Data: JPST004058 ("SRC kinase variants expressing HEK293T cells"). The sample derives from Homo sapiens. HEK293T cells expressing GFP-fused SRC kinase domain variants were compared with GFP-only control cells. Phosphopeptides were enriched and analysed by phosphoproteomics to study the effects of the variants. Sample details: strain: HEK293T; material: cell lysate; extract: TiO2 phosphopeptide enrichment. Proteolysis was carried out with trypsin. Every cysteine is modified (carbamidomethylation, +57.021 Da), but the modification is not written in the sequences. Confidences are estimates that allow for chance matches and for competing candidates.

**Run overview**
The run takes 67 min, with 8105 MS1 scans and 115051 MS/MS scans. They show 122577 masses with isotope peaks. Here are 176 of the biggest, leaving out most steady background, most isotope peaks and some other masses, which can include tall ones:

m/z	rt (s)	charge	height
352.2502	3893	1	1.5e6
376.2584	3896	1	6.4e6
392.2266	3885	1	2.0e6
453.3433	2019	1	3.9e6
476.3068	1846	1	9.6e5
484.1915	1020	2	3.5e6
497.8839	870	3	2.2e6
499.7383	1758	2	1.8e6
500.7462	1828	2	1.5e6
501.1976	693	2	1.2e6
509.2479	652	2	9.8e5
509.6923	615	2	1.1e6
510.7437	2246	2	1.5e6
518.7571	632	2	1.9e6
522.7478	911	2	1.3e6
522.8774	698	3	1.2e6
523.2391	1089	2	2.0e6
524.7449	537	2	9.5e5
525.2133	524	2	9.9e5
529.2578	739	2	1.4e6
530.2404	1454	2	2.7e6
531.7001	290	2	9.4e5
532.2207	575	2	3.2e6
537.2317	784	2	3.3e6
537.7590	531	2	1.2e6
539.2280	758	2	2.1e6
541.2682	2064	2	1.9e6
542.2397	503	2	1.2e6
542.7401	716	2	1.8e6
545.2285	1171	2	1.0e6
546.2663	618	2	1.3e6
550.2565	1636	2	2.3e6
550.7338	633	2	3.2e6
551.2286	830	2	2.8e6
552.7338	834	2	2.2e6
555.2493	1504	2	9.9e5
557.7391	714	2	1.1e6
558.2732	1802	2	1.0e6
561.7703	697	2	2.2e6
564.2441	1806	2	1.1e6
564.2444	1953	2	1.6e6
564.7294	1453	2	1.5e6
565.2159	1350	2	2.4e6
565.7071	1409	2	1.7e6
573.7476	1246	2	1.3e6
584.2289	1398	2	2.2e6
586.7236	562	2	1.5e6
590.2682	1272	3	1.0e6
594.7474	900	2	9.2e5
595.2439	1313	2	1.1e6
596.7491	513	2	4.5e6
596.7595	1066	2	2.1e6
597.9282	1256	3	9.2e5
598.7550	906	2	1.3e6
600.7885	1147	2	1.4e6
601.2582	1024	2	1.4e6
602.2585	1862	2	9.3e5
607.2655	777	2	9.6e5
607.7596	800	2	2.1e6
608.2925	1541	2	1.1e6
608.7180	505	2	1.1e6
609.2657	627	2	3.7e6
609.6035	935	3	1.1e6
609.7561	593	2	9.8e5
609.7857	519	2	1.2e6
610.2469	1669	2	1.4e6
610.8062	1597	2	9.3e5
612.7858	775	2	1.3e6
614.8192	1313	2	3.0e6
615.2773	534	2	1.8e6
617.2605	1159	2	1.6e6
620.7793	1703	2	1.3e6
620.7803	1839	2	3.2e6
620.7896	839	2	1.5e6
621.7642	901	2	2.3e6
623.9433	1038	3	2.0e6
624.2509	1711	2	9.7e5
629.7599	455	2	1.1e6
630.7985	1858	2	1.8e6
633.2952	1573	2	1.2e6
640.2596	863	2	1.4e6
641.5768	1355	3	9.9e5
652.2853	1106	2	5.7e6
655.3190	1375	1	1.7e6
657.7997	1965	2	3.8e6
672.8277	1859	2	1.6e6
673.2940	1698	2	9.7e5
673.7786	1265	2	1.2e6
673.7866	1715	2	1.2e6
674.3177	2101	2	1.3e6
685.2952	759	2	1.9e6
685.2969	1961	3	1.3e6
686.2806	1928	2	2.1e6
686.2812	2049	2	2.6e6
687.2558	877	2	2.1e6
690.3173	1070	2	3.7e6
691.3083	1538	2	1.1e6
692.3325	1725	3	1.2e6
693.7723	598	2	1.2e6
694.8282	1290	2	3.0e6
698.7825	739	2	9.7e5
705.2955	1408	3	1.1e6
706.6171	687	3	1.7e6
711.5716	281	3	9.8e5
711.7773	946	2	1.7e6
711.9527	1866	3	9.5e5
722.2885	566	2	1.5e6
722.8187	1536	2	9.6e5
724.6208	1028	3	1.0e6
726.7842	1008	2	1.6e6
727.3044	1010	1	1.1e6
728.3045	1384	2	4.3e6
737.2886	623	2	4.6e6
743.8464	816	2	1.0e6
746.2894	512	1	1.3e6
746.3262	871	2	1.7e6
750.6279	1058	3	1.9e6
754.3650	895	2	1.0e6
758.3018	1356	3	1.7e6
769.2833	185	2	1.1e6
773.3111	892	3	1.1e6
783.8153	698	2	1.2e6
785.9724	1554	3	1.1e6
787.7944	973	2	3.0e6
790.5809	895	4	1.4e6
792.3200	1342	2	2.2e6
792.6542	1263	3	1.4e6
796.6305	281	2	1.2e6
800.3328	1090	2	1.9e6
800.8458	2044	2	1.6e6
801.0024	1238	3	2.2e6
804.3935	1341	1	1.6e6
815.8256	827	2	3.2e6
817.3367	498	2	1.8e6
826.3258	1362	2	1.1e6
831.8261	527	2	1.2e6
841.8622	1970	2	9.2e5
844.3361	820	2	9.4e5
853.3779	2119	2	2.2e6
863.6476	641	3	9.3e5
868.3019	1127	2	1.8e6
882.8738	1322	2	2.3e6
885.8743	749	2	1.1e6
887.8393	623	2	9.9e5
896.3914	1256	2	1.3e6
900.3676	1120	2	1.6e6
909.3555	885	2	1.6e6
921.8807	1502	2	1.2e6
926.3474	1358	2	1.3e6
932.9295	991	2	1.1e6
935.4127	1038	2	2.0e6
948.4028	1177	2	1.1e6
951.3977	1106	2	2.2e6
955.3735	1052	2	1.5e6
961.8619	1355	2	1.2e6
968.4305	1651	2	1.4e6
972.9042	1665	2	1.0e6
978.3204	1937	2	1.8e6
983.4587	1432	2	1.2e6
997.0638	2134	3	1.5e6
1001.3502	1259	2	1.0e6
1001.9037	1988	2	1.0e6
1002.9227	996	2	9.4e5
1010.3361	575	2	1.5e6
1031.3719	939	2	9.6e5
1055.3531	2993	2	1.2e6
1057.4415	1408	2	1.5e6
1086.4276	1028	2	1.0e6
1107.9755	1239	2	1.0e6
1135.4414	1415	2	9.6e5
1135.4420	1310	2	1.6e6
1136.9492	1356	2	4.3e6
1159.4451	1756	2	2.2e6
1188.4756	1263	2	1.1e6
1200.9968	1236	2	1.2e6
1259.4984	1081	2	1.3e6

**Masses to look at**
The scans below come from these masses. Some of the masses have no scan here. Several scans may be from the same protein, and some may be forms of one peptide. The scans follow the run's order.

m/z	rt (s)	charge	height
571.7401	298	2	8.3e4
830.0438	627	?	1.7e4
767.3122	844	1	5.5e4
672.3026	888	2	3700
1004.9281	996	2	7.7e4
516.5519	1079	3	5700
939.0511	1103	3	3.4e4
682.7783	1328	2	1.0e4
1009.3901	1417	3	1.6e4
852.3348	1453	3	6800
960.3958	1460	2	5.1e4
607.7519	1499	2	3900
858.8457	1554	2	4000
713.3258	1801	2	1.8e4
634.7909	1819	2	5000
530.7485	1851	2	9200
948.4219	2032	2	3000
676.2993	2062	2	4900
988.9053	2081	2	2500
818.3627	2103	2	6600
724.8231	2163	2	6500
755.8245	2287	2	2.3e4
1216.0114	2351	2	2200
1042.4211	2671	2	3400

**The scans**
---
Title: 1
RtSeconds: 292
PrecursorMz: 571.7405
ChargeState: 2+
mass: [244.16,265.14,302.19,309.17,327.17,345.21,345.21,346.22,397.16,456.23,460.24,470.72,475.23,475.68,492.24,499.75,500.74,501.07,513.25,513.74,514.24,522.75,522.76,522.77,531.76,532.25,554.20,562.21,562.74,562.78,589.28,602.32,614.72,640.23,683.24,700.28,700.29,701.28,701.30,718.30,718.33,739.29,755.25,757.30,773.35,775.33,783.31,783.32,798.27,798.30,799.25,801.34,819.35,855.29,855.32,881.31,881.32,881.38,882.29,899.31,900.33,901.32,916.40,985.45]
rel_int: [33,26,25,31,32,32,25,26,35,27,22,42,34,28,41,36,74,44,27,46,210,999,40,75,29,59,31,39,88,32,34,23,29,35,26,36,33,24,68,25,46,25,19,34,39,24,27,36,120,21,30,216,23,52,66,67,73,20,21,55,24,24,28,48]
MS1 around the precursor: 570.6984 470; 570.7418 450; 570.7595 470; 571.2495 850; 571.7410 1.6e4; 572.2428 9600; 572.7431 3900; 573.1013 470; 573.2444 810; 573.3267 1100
Putative peptide: RTS[Phospho]EEDTPK (prob. 0.70) / RT[Phospho]SEEDTPK (prob. 0.30)
Localization is not certain.
Labelled peaks (best match): 522.75 [p-98^2], 801.34 [b7-98], 798.27 [b6], 562.74 [p-18^2], 701.30 [y6-17], 881.31 [b7-18], 899.31 [b7], 718.33 [y6], 397.16 [a3], 589.28 [y5], 244.16 [y2], 700.29 [b6-98], 327.17 [b3-98], 554.20 [b4], 456.23 [b4-98], 683.24 [b5], 345.21 [y3], 460.24 [y4], 882.29 [b7-17]

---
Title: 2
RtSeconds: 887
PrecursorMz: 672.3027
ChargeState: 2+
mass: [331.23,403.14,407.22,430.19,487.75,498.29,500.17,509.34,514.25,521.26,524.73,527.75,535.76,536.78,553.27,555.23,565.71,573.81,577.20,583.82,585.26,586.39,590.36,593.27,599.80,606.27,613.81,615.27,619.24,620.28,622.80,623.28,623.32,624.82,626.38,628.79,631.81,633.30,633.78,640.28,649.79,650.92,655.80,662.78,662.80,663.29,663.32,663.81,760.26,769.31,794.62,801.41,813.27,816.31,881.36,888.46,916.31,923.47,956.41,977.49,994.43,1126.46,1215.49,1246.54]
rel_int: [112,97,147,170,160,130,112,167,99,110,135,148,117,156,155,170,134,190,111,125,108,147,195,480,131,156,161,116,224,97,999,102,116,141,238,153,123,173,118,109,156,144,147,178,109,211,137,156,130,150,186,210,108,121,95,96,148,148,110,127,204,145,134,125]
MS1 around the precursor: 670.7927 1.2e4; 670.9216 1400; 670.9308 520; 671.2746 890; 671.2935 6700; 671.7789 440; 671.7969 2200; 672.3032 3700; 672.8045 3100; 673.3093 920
Putative peptide: SADENY[Phospho]RPLAK (prob. 0.99)
Labelled peaks: 593.27 [y9^2], 663.29 [p-18^2], 555.23 [b9-17^2], 628.79 [y10^2], 916.31 [b7], 1126.46 [b9], 535.76 [y8^2], 623.32 [p-98^2], 331.23 [y3], 500.17 [b5-17], 403.14 [b4], 620.28 [y10-17^2]

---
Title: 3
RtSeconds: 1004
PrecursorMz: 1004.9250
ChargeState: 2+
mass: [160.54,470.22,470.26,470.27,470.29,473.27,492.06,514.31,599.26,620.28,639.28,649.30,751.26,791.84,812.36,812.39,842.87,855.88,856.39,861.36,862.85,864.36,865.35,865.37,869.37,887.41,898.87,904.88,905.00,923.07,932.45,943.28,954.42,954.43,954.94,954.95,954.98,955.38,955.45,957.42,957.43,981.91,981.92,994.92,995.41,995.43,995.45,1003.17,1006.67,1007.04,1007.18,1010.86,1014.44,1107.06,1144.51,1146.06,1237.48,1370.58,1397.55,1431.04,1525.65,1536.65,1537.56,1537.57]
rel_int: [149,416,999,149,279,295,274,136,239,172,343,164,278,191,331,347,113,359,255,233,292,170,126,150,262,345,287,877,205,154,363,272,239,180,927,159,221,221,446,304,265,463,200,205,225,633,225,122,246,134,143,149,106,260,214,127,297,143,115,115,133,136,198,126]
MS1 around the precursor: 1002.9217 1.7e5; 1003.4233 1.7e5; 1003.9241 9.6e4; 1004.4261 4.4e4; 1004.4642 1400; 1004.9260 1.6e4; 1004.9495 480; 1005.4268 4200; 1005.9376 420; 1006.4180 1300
Putative peptide: none found

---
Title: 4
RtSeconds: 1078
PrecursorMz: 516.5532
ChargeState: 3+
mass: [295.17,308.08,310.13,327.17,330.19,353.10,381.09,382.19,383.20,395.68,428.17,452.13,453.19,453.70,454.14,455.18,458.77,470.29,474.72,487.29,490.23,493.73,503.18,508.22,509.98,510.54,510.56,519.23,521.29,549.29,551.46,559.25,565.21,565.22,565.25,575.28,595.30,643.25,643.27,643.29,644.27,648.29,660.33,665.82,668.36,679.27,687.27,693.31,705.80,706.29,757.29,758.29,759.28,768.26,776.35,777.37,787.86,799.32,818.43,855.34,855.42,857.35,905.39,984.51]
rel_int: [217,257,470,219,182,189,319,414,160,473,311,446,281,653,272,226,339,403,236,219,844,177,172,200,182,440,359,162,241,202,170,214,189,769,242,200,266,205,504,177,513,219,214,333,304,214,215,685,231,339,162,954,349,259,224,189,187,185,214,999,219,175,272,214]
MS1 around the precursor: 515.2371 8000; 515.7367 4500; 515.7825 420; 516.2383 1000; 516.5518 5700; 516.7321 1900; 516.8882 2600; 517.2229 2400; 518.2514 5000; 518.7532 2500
Putative peptide: HY[Phospho]ALKPDAY[Phospho]PGR (prob. 0.99)
Labelled peaks: 855.34 [y7], 758.29 [y6], 565.22 [b4], 693.31 [b5], 643.27 [y5], 395.68 [b6^2], 452.13 [b3], 510.54 [p-18^3], 381.09 [b2], 428.17 [y7^2], 453.19 [b7^2], 905.39 [b7], 705.80 [y11^2], 687.27 [b11^2], 575.28 [y10-18^2], 353.10 [a2]

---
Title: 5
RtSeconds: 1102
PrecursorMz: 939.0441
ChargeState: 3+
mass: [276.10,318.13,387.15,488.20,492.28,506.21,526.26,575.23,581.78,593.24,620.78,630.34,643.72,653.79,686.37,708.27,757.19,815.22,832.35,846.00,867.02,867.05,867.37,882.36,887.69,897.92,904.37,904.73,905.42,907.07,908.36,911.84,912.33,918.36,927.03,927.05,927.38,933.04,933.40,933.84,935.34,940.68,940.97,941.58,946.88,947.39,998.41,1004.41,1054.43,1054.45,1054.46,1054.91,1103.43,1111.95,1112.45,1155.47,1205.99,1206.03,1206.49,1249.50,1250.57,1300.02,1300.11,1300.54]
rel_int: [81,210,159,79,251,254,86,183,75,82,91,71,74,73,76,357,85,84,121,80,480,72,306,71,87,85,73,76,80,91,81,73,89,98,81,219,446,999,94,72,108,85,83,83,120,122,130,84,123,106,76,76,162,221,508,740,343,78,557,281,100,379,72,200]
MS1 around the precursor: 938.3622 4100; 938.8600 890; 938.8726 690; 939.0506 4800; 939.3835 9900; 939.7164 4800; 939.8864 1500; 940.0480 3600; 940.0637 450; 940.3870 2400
Putative peptide: SETSTSDNTETY[Phospho]QENTSSSGHPTFK (prob. 0.85)
Labelled peaks: 933.04 [p-18^3], 1155.47 [y20^2], 1206.49 [y21^2 M+1], 1112.45 [y19^2 M+1], 867.02 [y23^3], 1300.02 [y23^2], 708.27 [b7], 1205.99 [y21^2], 1249.50 [y22^2], 506.21 [b5], 492.28 [y4], 1111.95 [y19^2], 318.13 [b3], 575.23 [b6-18], 1103.43 [y19-17^2], 387.15 [b4-18], 1054.43 [y18^2], 946.88 [y16^2], 593.24 [b6], 488.20 [b5-18], 686.37 [y6], 581.78 [y11^2], 882.36 [y15^2]

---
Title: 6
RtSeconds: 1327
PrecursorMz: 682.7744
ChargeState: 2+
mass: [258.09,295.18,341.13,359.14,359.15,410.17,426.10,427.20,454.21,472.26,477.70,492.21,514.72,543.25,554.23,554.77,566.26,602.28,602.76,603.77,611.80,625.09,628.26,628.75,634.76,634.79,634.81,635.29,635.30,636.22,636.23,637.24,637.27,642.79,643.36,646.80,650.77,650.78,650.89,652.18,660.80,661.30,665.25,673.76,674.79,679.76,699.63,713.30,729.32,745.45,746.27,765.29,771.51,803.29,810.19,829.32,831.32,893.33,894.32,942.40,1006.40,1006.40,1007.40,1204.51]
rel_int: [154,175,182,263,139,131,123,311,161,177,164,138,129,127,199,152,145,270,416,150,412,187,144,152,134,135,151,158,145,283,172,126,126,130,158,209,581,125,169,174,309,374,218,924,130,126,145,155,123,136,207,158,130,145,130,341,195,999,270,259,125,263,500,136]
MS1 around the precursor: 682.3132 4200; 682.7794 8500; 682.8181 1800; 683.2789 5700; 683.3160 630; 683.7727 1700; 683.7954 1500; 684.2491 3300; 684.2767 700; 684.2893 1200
Putative peptide: CPTLEQY[Phospho]AM[Oxidation]R (prob. 0.99)
Labelled peaks: 893.33 [y6], 673.76 [p-18^2], 650.77 [p-64^2], 602.76 [y9^2], 829.32 [y6-64], 636.22 [y4], 359.14 [b3], 1006.40 [y7], 554.23 [y8^2], 341.13 [b3-18], 454.21 [b4-18], 258.09 [b2], 1204.51 [y9], 729.32 [b6]

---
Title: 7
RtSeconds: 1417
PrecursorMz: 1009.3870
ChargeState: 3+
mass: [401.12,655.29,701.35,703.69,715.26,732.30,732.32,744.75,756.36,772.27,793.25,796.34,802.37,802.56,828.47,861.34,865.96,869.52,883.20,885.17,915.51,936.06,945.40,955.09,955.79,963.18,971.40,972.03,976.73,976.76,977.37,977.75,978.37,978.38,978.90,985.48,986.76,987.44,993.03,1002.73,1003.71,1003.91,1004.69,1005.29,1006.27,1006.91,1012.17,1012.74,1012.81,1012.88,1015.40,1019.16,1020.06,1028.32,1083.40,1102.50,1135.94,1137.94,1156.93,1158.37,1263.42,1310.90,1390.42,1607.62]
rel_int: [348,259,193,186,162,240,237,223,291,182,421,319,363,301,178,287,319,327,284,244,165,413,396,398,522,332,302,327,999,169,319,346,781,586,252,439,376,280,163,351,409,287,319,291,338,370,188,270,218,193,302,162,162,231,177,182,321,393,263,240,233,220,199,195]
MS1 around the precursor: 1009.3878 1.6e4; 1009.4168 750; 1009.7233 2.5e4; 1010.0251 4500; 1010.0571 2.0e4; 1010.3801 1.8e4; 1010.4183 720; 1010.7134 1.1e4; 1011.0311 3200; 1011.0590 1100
Putative peptide: KDEETEESEY[Phospho]DSEHENS[Phospho]EPVTNIR (prob. 0.45) / KDEETEESEY[Phospho]DS[Phospho]EHENSEPVTNIR (prob. 0.05)
Localization is not certain.
Labelled peaks (best match): 976.73 [p-98^3], 1003.71 [p-17^3], 796.34 [y13^2], 861.34 [b7], 732.30 [b6], 828.47 [y7], 1083.40 [y17^2], 715.26 [b6-17]

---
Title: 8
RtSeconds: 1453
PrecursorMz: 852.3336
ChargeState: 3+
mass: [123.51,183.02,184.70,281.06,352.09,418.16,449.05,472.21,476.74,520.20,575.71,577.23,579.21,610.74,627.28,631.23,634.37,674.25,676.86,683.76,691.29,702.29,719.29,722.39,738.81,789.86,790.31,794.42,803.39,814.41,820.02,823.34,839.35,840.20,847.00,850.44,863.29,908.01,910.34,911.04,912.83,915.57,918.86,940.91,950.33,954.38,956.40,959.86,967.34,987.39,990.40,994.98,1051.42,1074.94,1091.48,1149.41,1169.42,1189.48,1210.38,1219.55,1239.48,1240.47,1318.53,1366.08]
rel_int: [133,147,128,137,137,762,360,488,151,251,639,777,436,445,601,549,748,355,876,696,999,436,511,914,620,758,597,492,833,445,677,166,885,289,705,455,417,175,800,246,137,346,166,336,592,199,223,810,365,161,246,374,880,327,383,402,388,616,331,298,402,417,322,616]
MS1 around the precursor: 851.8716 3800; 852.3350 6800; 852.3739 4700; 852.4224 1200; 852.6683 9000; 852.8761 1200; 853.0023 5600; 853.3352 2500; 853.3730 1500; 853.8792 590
Putative peptide: GGSCSQAACSNSAQGS[Phospho]DESLITCK (prob. 0.65) / GGSCSQAACSNSAQGSDES[Phospho]LITCK (prob. 0.15) / GGSCSQAACSNSAQGSDESLIT[Phospho]CK (prob. 0.05)
Localization is not certain.
Labelled peaks (best match): 910.34 [y16-17^2], 789.86 [y15-98^2], 634.37 [y5], 1189.48 [y10], 719.29 [b8], 850.44 [y7], 1240.47 [y23-18^2], 1149.41 [b12-18], 940.91 [y18-98^2], 1219.55 [y11-98], 954.38 [y17^2], 918.86 [y16^2]

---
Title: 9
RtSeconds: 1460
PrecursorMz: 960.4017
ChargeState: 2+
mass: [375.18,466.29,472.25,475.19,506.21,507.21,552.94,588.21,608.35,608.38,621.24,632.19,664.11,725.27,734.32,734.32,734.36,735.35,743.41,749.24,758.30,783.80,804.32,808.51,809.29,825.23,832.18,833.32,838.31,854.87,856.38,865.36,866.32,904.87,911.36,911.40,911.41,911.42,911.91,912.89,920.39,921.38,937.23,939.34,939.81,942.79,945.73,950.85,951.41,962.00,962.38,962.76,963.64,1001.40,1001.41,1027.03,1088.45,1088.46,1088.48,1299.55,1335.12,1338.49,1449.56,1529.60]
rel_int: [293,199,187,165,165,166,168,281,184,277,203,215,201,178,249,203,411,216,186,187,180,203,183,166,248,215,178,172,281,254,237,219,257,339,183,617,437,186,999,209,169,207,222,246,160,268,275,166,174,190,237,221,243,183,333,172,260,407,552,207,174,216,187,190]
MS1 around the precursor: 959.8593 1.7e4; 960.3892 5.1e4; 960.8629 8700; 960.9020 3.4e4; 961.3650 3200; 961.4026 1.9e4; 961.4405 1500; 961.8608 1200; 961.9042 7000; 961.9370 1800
Putative peptide: ILEDHGS[Phospho]PAGEIDDEDK (prob. 0.99)
Labelled peaks: 1088.48 [y10], 911.41 [p-98^2], 734.36 [b7-98], 838.31 [y15-18^2], 854.87 [y16-98^2], 734.32 [y6], 1299.55 [b12], 621.24 [y5], 1529.60 [b14], 1449.56 [y13], 911.36 [b8-18], 725.27 [y13^2], 951.41 [p-18^2], 920.39 [y8], 506.21 [y4]

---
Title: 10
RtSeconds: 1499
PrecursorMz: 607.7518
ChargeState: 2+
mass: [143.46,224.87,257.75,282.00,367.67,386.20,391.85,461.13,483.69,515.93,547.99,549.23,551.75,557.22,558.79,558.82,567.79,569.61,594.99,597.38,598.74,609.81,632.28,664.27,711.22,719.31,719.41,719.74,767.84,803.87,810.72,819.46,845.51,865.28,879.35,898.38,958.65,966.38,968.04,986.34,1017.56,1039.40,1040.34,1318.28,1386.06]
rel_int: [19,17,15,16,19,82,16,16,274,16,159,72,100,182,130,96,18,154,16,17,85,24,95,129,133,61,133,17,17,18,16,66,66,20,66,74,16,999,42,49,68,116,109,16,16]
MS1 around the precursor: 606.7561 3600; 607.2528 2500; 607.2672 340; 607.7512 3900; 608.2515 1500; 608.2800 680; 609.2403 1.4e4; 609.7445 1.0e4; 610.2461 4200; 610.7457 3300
Putative peptide: TFSCSY[Phospho]TLR (prob. 0.99)
Labelled peaks: 966.38 [y7], 483.69 [y7^2], 557.22 [y8^2], 632.28 [y4], 598.74 [p-18^2], 879.35 [y6], 719.31 [y5]

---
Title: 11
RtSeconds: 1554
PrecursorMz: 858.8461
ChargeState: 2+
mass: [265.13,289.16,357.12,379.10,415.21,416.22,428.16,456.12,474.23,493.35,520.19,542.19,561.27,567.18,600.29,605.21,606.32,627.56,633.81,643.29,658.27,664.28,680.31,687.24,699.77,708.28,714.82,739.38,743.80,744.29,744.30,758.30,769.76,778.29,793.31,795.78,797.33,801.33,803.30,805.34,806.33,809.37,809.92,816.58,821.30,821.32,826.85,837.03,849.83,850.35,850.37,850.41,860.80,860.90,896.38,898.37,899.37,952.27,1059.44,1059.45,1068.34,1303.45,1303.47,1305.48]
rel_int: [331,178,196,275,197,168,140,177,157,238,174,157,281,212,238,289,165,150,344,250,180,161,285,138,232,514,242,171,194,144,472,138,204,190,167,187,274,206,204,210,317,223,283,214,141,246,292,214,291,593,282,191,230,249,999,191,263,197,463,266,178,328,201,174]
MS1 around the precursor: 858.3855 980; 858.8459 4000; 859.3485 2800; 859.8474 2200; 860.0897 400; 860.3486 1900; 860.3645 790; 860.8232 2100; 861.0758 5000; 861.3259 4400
Putative peptide: TEALY[Phospho]YTDDTAM[Oxidation]AR (prob. 0.90)
Labelled peaks: 896.38 [y8], 850.35 [p-17^2], 708.28 [y11^2], 1059.44 [y9], 826.85 [p-64^2], 849.83 [p-18^2], 680.31 [y6], 699.77 [y11-17^2], 803.30 [b6-18], 415.21 [b4], 743.80 [y12^2], 778.29 [y7-17], 793.31 [a6], 821.30 [b6]

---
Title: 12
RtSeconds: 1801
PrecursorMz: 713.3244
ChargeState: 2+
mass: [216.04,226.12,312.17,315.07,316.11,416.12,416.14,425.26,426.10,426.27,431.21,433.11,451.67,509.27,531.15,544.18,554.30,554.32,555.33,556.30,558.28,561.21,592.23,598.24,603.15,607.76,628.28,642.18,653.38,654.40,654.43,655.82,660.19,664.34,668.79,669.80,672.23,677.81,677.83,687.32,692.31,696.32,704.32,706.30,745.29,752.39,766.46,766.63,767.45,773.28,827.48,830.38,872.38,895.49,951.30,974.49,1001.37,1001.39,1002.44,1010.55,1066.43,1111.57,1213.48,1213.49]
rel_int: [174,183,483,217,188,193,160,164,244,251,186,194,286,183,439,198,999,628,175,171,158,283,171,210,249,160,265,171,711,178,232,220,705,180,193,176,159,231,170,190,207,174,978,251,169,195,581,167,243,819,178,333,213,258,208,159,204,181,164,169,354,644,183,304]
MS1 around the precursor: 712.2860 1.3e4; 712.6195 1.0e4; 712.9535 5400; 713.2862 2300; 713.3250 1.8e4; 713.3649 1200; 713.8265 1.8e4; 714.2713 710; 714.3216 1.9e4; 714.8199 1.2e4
Putative peptide: AY[Phospho]TDELVELHR (prob. 0.99)
Labelled peaks: 554.30 [y4], 704.32 [p-18^2], 773.28 [b6], 653.38 [y5], 660.19 [b5], 1111.57 [y9], 766.46 [y6], 312.17 [y2], 531.15 [b4], 895.49 [y7], 677.81 [y10^2], 315.07 [b2], 416.12 [b3], 1001.39 [b8], 664.34 [p-98^2], 642.18 [b5-18], 1010.55 [y8], 425.26 [y3]

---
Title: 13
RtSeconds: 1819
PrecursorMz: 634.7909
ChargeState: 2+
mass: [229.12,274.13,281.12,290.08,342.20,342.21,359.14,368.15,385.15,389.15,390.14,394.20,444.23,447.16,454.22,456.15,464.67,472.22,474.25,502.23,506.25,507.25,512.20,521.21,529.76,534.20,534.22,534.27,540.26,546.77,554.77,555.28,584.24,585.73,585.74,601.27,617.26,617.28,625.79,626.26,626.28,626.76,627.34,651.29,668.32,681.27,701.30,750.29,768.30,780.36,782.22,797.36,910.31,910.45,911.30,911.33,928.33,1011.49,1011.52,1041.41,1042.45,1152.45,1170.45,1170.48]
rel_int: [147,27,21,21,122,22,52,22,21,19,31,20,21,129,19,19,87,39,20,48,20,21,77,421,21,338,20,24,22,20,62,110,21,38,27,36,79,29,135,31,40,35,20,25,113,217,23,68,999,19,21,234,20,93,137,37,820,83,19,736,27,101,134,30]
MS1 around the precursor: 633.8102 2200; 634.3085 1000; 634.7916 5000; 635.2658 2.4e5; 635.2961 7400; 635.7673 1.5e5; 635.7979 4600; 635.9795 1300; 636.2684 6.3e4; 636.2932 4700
Compared with scan 6, this peptide measures about 95.97 Da lighter. The peaks in common include scan 6's b3. Shifted by that mass, divided by the ion's charge: scan 6's y4 to 540.26, y6 to 797.36, y7 to 910.45, y8^2 to 506.25, y9^2 to 554.77.
Putative peptide: CPTLEQYAMR (prob. 0.90)
Labelled peaks: 797.36 [y6], 625.79 [p-18^2], 668.32 [y5], 910.45 [y7], 1011.49 [y8], 554.77 [y9^2], 359.14 [b3], 626.28 [p-17^2], 472.22 [b4], 601.27 [b5], 651.29 [y5-17], 540.26 [y4], 506.25 [y8^2], 454.22 [b4-18]

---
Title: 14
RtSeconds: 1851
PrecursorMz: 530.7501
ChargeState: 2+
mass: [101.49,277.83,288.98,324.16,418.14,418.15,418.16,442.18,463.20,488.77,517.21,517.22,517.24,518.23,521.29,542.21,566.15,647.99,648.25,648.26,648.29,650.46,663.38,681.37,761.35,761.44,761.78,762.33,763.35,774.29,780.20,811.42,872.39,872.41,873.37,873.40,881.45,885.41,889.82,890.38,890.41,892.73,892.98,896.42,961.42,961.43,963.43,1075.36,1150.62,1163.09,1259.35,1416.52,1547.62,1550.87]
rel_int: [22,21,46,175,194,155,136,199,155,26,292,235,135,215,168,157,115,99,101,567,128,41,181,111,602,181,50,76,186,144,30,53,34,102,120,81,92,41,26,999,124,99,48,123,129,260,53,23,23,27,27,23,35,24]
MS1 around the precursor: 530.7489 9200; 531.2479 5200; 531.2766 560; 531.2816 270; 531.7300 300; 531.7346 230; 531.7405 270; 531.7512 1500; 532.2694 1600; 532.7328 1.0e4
Putative peptide: VAELMVY[Phospho]R (prob. 0.99)
Labelled peaks: 890.38 [y6], 761.35 [y5], 648.26 [y4], 961.43 [y7], 517.22 [y3], 418.15 [y2], 873.37 [y6-17]

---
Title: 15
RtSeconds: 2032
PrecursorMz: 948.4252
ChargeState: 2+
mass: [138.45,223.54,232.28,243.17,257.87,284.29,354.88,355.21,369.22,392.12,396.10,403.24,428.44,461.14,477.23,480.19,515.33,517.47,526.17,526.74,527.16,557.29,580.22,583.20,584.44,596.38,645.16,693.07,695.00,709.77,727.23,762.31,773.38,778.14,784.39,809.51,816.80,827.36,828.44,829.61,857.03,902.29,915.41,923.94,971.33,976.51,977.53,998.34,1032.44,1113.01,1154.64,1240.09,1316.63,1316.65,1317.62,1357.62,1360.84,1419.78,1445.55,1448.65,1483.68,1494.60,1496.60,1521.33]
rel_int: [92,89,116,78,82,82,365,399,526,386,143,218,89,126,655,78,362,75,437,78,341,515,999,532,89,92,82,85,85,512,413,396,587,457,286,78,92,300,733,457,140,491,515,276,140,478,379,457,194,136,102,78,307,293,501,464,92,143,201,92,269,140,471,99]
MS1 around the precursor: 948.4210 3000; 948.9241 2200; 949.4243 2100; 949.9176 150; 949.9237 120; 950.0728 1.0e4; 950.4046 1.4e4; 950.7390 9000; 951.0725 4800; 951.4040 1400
Putative peptide: SCGSSTPDEFPTDIPGTK (prob. 0.90)
Labelled peaks: 828.44 [y8], 392.12 [b4], 1316.63 [y12], 1494.60 [b14], 461.14 [b5-18]

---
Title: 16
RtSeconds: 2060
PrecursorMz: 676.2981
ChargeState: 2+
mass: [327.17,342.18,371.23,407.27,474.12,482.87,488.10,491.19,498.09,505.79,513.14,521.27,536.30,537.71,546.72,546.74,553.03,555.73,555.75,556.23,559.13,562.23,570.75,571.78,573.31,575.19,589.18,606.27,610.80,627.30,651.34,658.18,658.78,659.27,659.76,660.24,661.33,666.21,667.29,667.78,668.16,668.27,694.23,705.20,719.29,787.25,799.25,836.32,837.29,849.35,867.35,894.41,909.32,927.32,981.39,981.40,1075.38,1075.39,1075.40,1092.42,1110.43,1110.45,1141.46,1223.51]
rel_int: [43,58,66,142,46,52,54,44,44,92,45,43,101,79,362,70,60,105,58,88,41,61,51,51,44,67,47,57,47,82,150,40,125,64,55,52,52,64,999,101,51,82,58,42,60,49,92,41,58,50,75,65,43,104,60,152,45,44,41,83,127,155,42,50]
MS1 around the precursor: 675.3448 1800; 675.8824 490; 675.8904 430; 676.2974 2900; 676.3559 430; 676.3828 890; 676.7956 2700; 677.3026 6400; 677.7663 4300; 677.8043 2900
Putative peptide: QLESY[Phospho]DEFIK (prob. 0.95)
Labelled peaks: 667.29 [p-18^2], 546.72 [y8-18^2], 1110.45 [y8], 981.40 [y7], 651.34 [y5], 407.27 [y3], 555.73 [y8^2], 927.32 [b7-18], 536.30 [y4], 667.78 [p-17^2], 799.25 [b6-17], 1092.42 [y8-18], 627.30 [p-98^2], 1223.51 [y9], 1075.38 [b8-17]

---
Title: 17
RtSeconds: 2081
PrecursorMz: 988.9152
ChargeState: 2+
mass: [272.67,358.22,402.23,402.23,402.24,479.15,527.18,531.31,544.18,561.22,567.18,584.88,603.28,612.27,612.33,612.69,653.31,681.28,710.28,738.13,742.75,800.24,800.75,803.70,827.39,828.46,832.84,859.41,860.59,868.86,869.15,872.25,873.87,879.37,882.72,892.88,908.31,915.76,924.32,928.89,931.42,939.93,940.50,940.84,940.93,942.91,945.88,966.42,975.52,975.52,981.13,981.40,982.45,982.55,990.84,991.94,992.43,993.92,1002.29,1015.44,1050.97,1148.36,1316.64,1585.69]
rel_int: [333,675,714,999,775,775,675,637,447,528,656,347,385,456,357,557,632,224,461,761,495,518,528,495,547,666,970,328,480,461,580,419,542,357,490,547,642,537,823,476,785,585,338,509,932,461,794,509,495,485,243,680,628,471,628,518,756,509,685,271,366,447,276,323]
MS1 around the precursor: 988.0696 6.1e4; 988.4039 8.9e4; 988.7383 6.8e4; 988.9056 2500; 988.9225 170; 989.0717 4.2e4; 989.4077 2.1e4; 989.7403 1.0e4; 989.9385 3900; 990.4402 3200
Putative peptide: S[Phospho]CGSSTPDEFPTDIPGTK at M+1 (prob. 0.25) / SCGS[Phospho]STPDEFPTDIPGTK at M+1 (prob. 0.15) / SCGSS[Phospho]TPDEFPTDIPGTK at M+1 (prob. 0.15) / SCGSST[Phospho]PDEFPTDIPGTK at M+1 (prob. 0.10)
Localization is not certain.
Labelled peaks (best match): 402.23 [y4], 828.46 [y8], 975.52 [y9], 1148.36 [b10], 872.25 [b8], 612.33 [y6-18], 1316.64 [y12]

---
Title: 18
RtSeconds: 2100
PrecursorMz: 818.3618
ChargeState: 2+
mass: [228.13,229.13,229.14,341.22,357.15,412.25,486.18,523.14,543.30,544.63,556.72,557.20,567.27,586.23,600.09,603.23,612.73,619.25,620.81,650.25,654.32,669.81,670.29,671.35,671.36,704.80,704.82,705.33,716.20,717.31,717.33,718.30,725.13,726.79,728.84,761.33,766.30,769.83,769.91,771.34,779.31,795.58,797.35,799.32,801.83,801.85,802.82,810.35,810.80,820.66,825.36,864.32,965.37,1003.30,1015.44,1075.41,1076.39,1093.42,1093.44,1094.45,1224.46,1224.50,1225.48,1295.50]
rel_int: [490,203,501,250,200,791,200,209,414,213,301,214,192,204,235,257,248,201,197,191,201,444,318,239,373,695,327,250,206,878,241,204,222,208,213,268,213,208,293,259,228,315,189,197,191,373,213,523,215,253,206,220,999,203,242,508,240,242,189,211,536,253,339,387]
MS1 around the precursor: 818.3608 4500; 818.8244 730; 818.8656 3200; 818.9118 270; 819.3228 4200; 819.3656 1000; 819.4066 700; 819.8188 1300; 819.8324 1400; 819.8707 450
Putative peptide: VQLAMQTY[Phospho]EMVDK (prob. 0.99)
Labelled peaks: 965.37 [y7], 412.25 [b4], 704.80 [y11^2], 1224.46 [y9], 1075.41 [y8-18], 228.13 [b2], 543.30 [b5], 1295.50 [y10], 341.22 [b3], 612.73 [y9^2], 1015.44 [b8], 1076.39 [y8-17], 671.35 [b6], 864.32 [y6], 654.32 [b6-17], 1093.44 [y8]

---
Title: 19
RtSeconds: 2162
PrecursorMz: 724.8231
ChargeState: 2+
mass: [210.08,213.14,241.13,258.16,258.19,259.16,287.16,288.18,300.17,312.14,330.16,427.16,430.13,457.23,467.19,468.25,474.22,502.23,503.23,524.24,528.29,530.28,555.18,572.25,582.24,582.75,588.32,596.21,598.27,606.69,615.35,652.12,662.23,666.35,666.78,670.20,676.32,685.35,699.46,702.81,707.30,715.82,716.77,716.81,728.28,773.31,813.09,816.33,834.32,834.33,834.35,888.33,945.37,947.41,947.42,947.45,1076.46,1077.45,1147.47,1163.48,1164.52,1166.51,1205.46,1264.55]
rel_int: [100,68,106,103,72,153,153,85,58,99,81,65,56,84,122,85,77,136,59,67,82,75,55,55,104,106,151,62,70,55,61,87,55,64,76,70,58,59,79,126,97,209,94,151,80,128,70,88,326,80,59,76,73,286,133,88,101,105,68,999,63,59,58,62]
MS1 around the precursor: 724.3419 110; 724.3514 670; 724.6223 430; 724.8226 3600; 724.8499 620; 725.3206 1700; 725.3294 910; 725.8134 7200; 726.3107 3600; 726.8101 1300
Putative peptide: WVSELSY[Phospho]VEEK (prob. 0.99)
Labelled peaks: 1163.48 [y9], 947.41 [y7], 715.82 [p-18^2], 502.23 [b4], 582.24 [y9^2], 258.16 [a2], 1076.46 [y8], 816.33 [y6-18], 834.33 [y6], 945.37 [b7], 430.13 [int SY[Phospho]V]

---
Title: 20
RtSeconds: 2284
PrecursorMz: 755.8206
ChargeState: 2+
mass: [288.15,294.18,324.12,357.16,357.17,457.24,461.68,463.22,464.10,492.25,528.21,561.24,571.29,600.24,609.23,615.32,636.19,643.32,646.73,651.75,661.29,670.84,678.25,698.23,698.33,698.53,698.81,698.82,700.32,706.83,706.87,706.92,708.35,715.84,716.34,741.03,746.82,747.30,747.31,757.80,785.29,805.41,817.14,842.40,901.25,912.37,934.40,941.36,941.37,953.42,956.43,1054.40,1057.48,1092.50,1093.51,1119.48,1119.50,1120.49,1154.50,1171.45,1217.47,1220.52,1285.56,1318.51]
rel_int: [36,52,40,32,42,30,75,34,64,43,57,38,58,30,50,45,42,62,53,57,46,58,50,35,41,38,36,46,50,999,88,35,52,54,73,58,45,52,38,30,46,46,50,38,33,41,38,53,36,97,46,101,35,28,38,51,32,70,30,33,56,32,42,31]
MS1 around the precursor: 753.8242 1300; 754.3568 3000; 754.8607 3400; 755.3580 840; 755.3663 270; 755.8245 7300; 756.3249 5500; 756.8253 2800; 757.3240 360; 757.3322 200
Putative peptide: RMS[Phospho]NELENYFK (prob. 0.75)
Labelled peaks: 706.83 [p-98^2], 1054.40 [b8], 461.68 [b7-18^2], 1120.49 [b9-98 M+1], 571.29 [y4], 1217.47 [b9], 294.18 [y2], 1119.48 [b9-98], 609.23 [b9^2], 700.32 [y5], 956.43 [b8-98], 746.82 [p-18^2], 357.17 [b3-98], 747.31 [p-17^2], 842.40 [b7-98], 288.15 [b2], 698.23 [b5], 463.22 [y7-17^2], 600.24 [b5-98], 457.24 [y3]

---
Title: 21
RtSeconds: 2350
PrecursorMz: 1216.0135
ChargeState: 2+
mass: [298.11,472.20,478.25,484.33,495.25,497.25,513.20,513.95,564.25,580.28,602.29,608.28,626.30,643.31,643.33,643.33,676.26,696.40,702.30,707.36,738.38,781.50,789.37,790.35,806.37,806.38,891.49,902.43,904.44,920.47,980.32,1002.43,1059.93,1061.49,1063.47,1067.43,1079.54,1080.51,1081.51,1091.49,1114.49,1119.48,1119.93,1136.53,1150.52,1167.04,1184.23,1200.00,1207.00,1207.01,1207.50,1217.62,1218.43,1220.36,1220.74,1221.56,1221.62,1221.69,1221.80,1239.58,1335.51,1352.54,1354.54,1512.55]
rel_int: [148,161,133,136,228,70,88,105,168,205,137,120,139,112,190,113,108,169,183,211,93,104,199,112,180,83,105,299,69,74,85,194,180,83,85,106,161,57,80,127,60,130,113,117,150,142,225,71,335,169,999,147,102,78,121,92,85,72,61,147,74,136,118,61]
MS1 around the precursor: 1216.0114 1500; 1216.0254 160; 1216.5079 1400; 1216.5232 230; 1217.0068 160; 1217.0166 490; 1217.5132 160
Putative peptide: QWNTLYLCGTDEY[Phospho]GTATETK (prob. 0.60) / QWNTLYLCGT[Phospho]DEYGTATETK (prob. 0.30)
Localization is not certain.
Labelled peaks (best match): 1207.50 [p-17^2], 902.43 [b7-17], 707.36 [y7], 789.37 [b6-17], 643.33 [b5], 1207.01 [p-18^2], 298.11 [b2-17], 1167.04 [p-98^2], 626.30 [b5-17], 1352.54 [y12], 478.25 [y4], 1119.48 [b9-17], 1136.53 [b9], 513.20 [b4-17], 806.38 [b6], 1061.49 [b8-18], 1335.51 [y12-17], 1512.55 [y13]

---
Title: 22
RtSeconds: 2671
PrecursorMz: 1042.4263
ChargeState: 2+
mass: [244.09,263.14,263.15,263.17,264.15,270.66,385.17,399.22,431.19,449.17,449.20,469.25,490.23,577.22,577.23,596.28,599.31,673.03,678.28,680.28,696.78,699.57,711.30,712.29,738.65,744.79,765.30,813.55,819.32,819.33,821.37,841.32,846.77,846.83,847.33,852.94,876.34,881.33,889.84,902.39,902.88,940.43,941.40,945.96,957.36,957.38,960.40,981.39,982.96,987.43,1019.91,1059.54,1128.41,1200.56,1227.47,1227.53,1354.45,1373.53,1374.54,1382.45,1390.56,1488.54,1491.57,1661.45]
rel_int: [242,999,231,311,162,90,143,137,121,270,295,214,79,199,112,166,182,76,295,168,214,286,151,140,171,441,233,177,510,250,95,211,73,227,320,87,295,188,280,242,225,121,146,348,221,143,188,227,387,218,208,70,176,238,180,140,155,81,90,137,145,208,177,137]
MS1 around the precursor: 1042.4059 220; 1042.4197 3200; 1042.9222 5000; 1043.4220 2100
Putative peptide: HFIAEY[Phospho]DTSTQDFGEPF (prob. 0.90)
Labelled peaks: 263.14 [y2], 744.79 [b12^2], 847.33 [b14^2 M+1], 449.20 [y4], 449.17 [int DFGE], 846.83 [b14^2], 469.25 [b4], 841.32 [b6], 1488.54 [b12], 1227.47 [b10-18], 711.30 [y6], 431.19 [y4-18], 1374.54 [b11 M+1], 1373.53 [b11]

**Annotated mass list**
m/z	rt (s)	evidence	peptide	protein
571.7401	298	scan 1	RTS[Phospho]EEDTPK (site uncertain)	ING5
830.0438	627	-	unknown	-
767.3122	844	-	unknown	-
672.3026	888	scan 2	SADENY[Phospho]RPLAK	PCM1
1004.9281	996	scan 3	unknown	-
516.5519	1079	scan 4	HY[Phospho]ALKPDAY[Phospho]PGR	HOXC9
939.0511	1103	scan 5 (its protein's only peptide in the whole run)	SETSTSDNTETY[Phospho]QENTSSSGHPTFK	RNF138 (rests on one peptide)
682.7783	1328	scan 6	CPTLEQY[Phospho]AM[Oxidation]R	CCT5
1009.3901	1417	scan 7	KDEETEESEY[Phospho]DSEHENS[Phospho]EPVTNIR (only a guess)	PCM1, if the peptide is right
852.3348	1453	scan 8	GGSCSQAACSNSAQGS[Phospho]DESLITCK (site uncertain)	HLA-C
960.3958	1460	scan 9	ILEDHGS[Phospho]PAGEIDDEDK	PCM1
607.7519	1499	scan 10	TFSCSY[Phospho]TLR	ZBTB3
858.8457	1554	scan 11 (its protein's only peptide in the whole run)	TEALY[Phospho]YTDDTAM[Oxidation]AR	ADPRS (rests on one peptide)
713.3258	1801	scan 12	AY[Phospho]TDELVELHR	MLLT1
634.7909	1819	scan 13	CPTLEQYAMR	CCT5
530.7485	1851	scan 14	VAELMVY[Phospho]R	TTI1
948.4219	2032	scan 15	SCGSSTPDEFPTDIPGTK	EIF2S3
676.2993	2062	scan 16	QLESY[Phospho]DEFIK	CEP350
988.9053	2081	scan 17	S[Phospho]CGSSTPDEFPTDIPGTK at M+1 (only a guess)	EIF2S3, if the peptide is right
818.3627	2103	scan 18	VQLAMQTY[Phospho]EMVDK	ING5 (or a close relative)
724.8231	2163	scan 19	WVSELSY[Phospho]VEEK	PCM1
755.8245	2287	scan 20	RMS[Phospho]NELENYFK (uncertain)	-
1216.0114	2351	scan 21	QWNTLYLCGTDEY[Phospho]GTATETK (site uncertain)	MARS1
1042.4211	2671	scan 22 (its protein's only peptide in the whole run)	HFIAEY[Phospho]DTSTQDFGEPF	PPHLN1 (rests on one peptide)

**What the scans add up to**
- Scans 1 and 18: 2 peptides of Inhibitor of growth protein 5 (ING5, Q8WYH8). These scans cover residues 83-95 and 146-154 of its 240 residues. 1 of the peptides could also come from a close relative.
- Scans 2, 9 and 19: 3 peptides of Pericentriolar material 1 protein (PCM1, Q15154). These scans cover residues 960-970, 986-996 and 1724-1740 of its 2024 residues. Scan 7 may belong here too.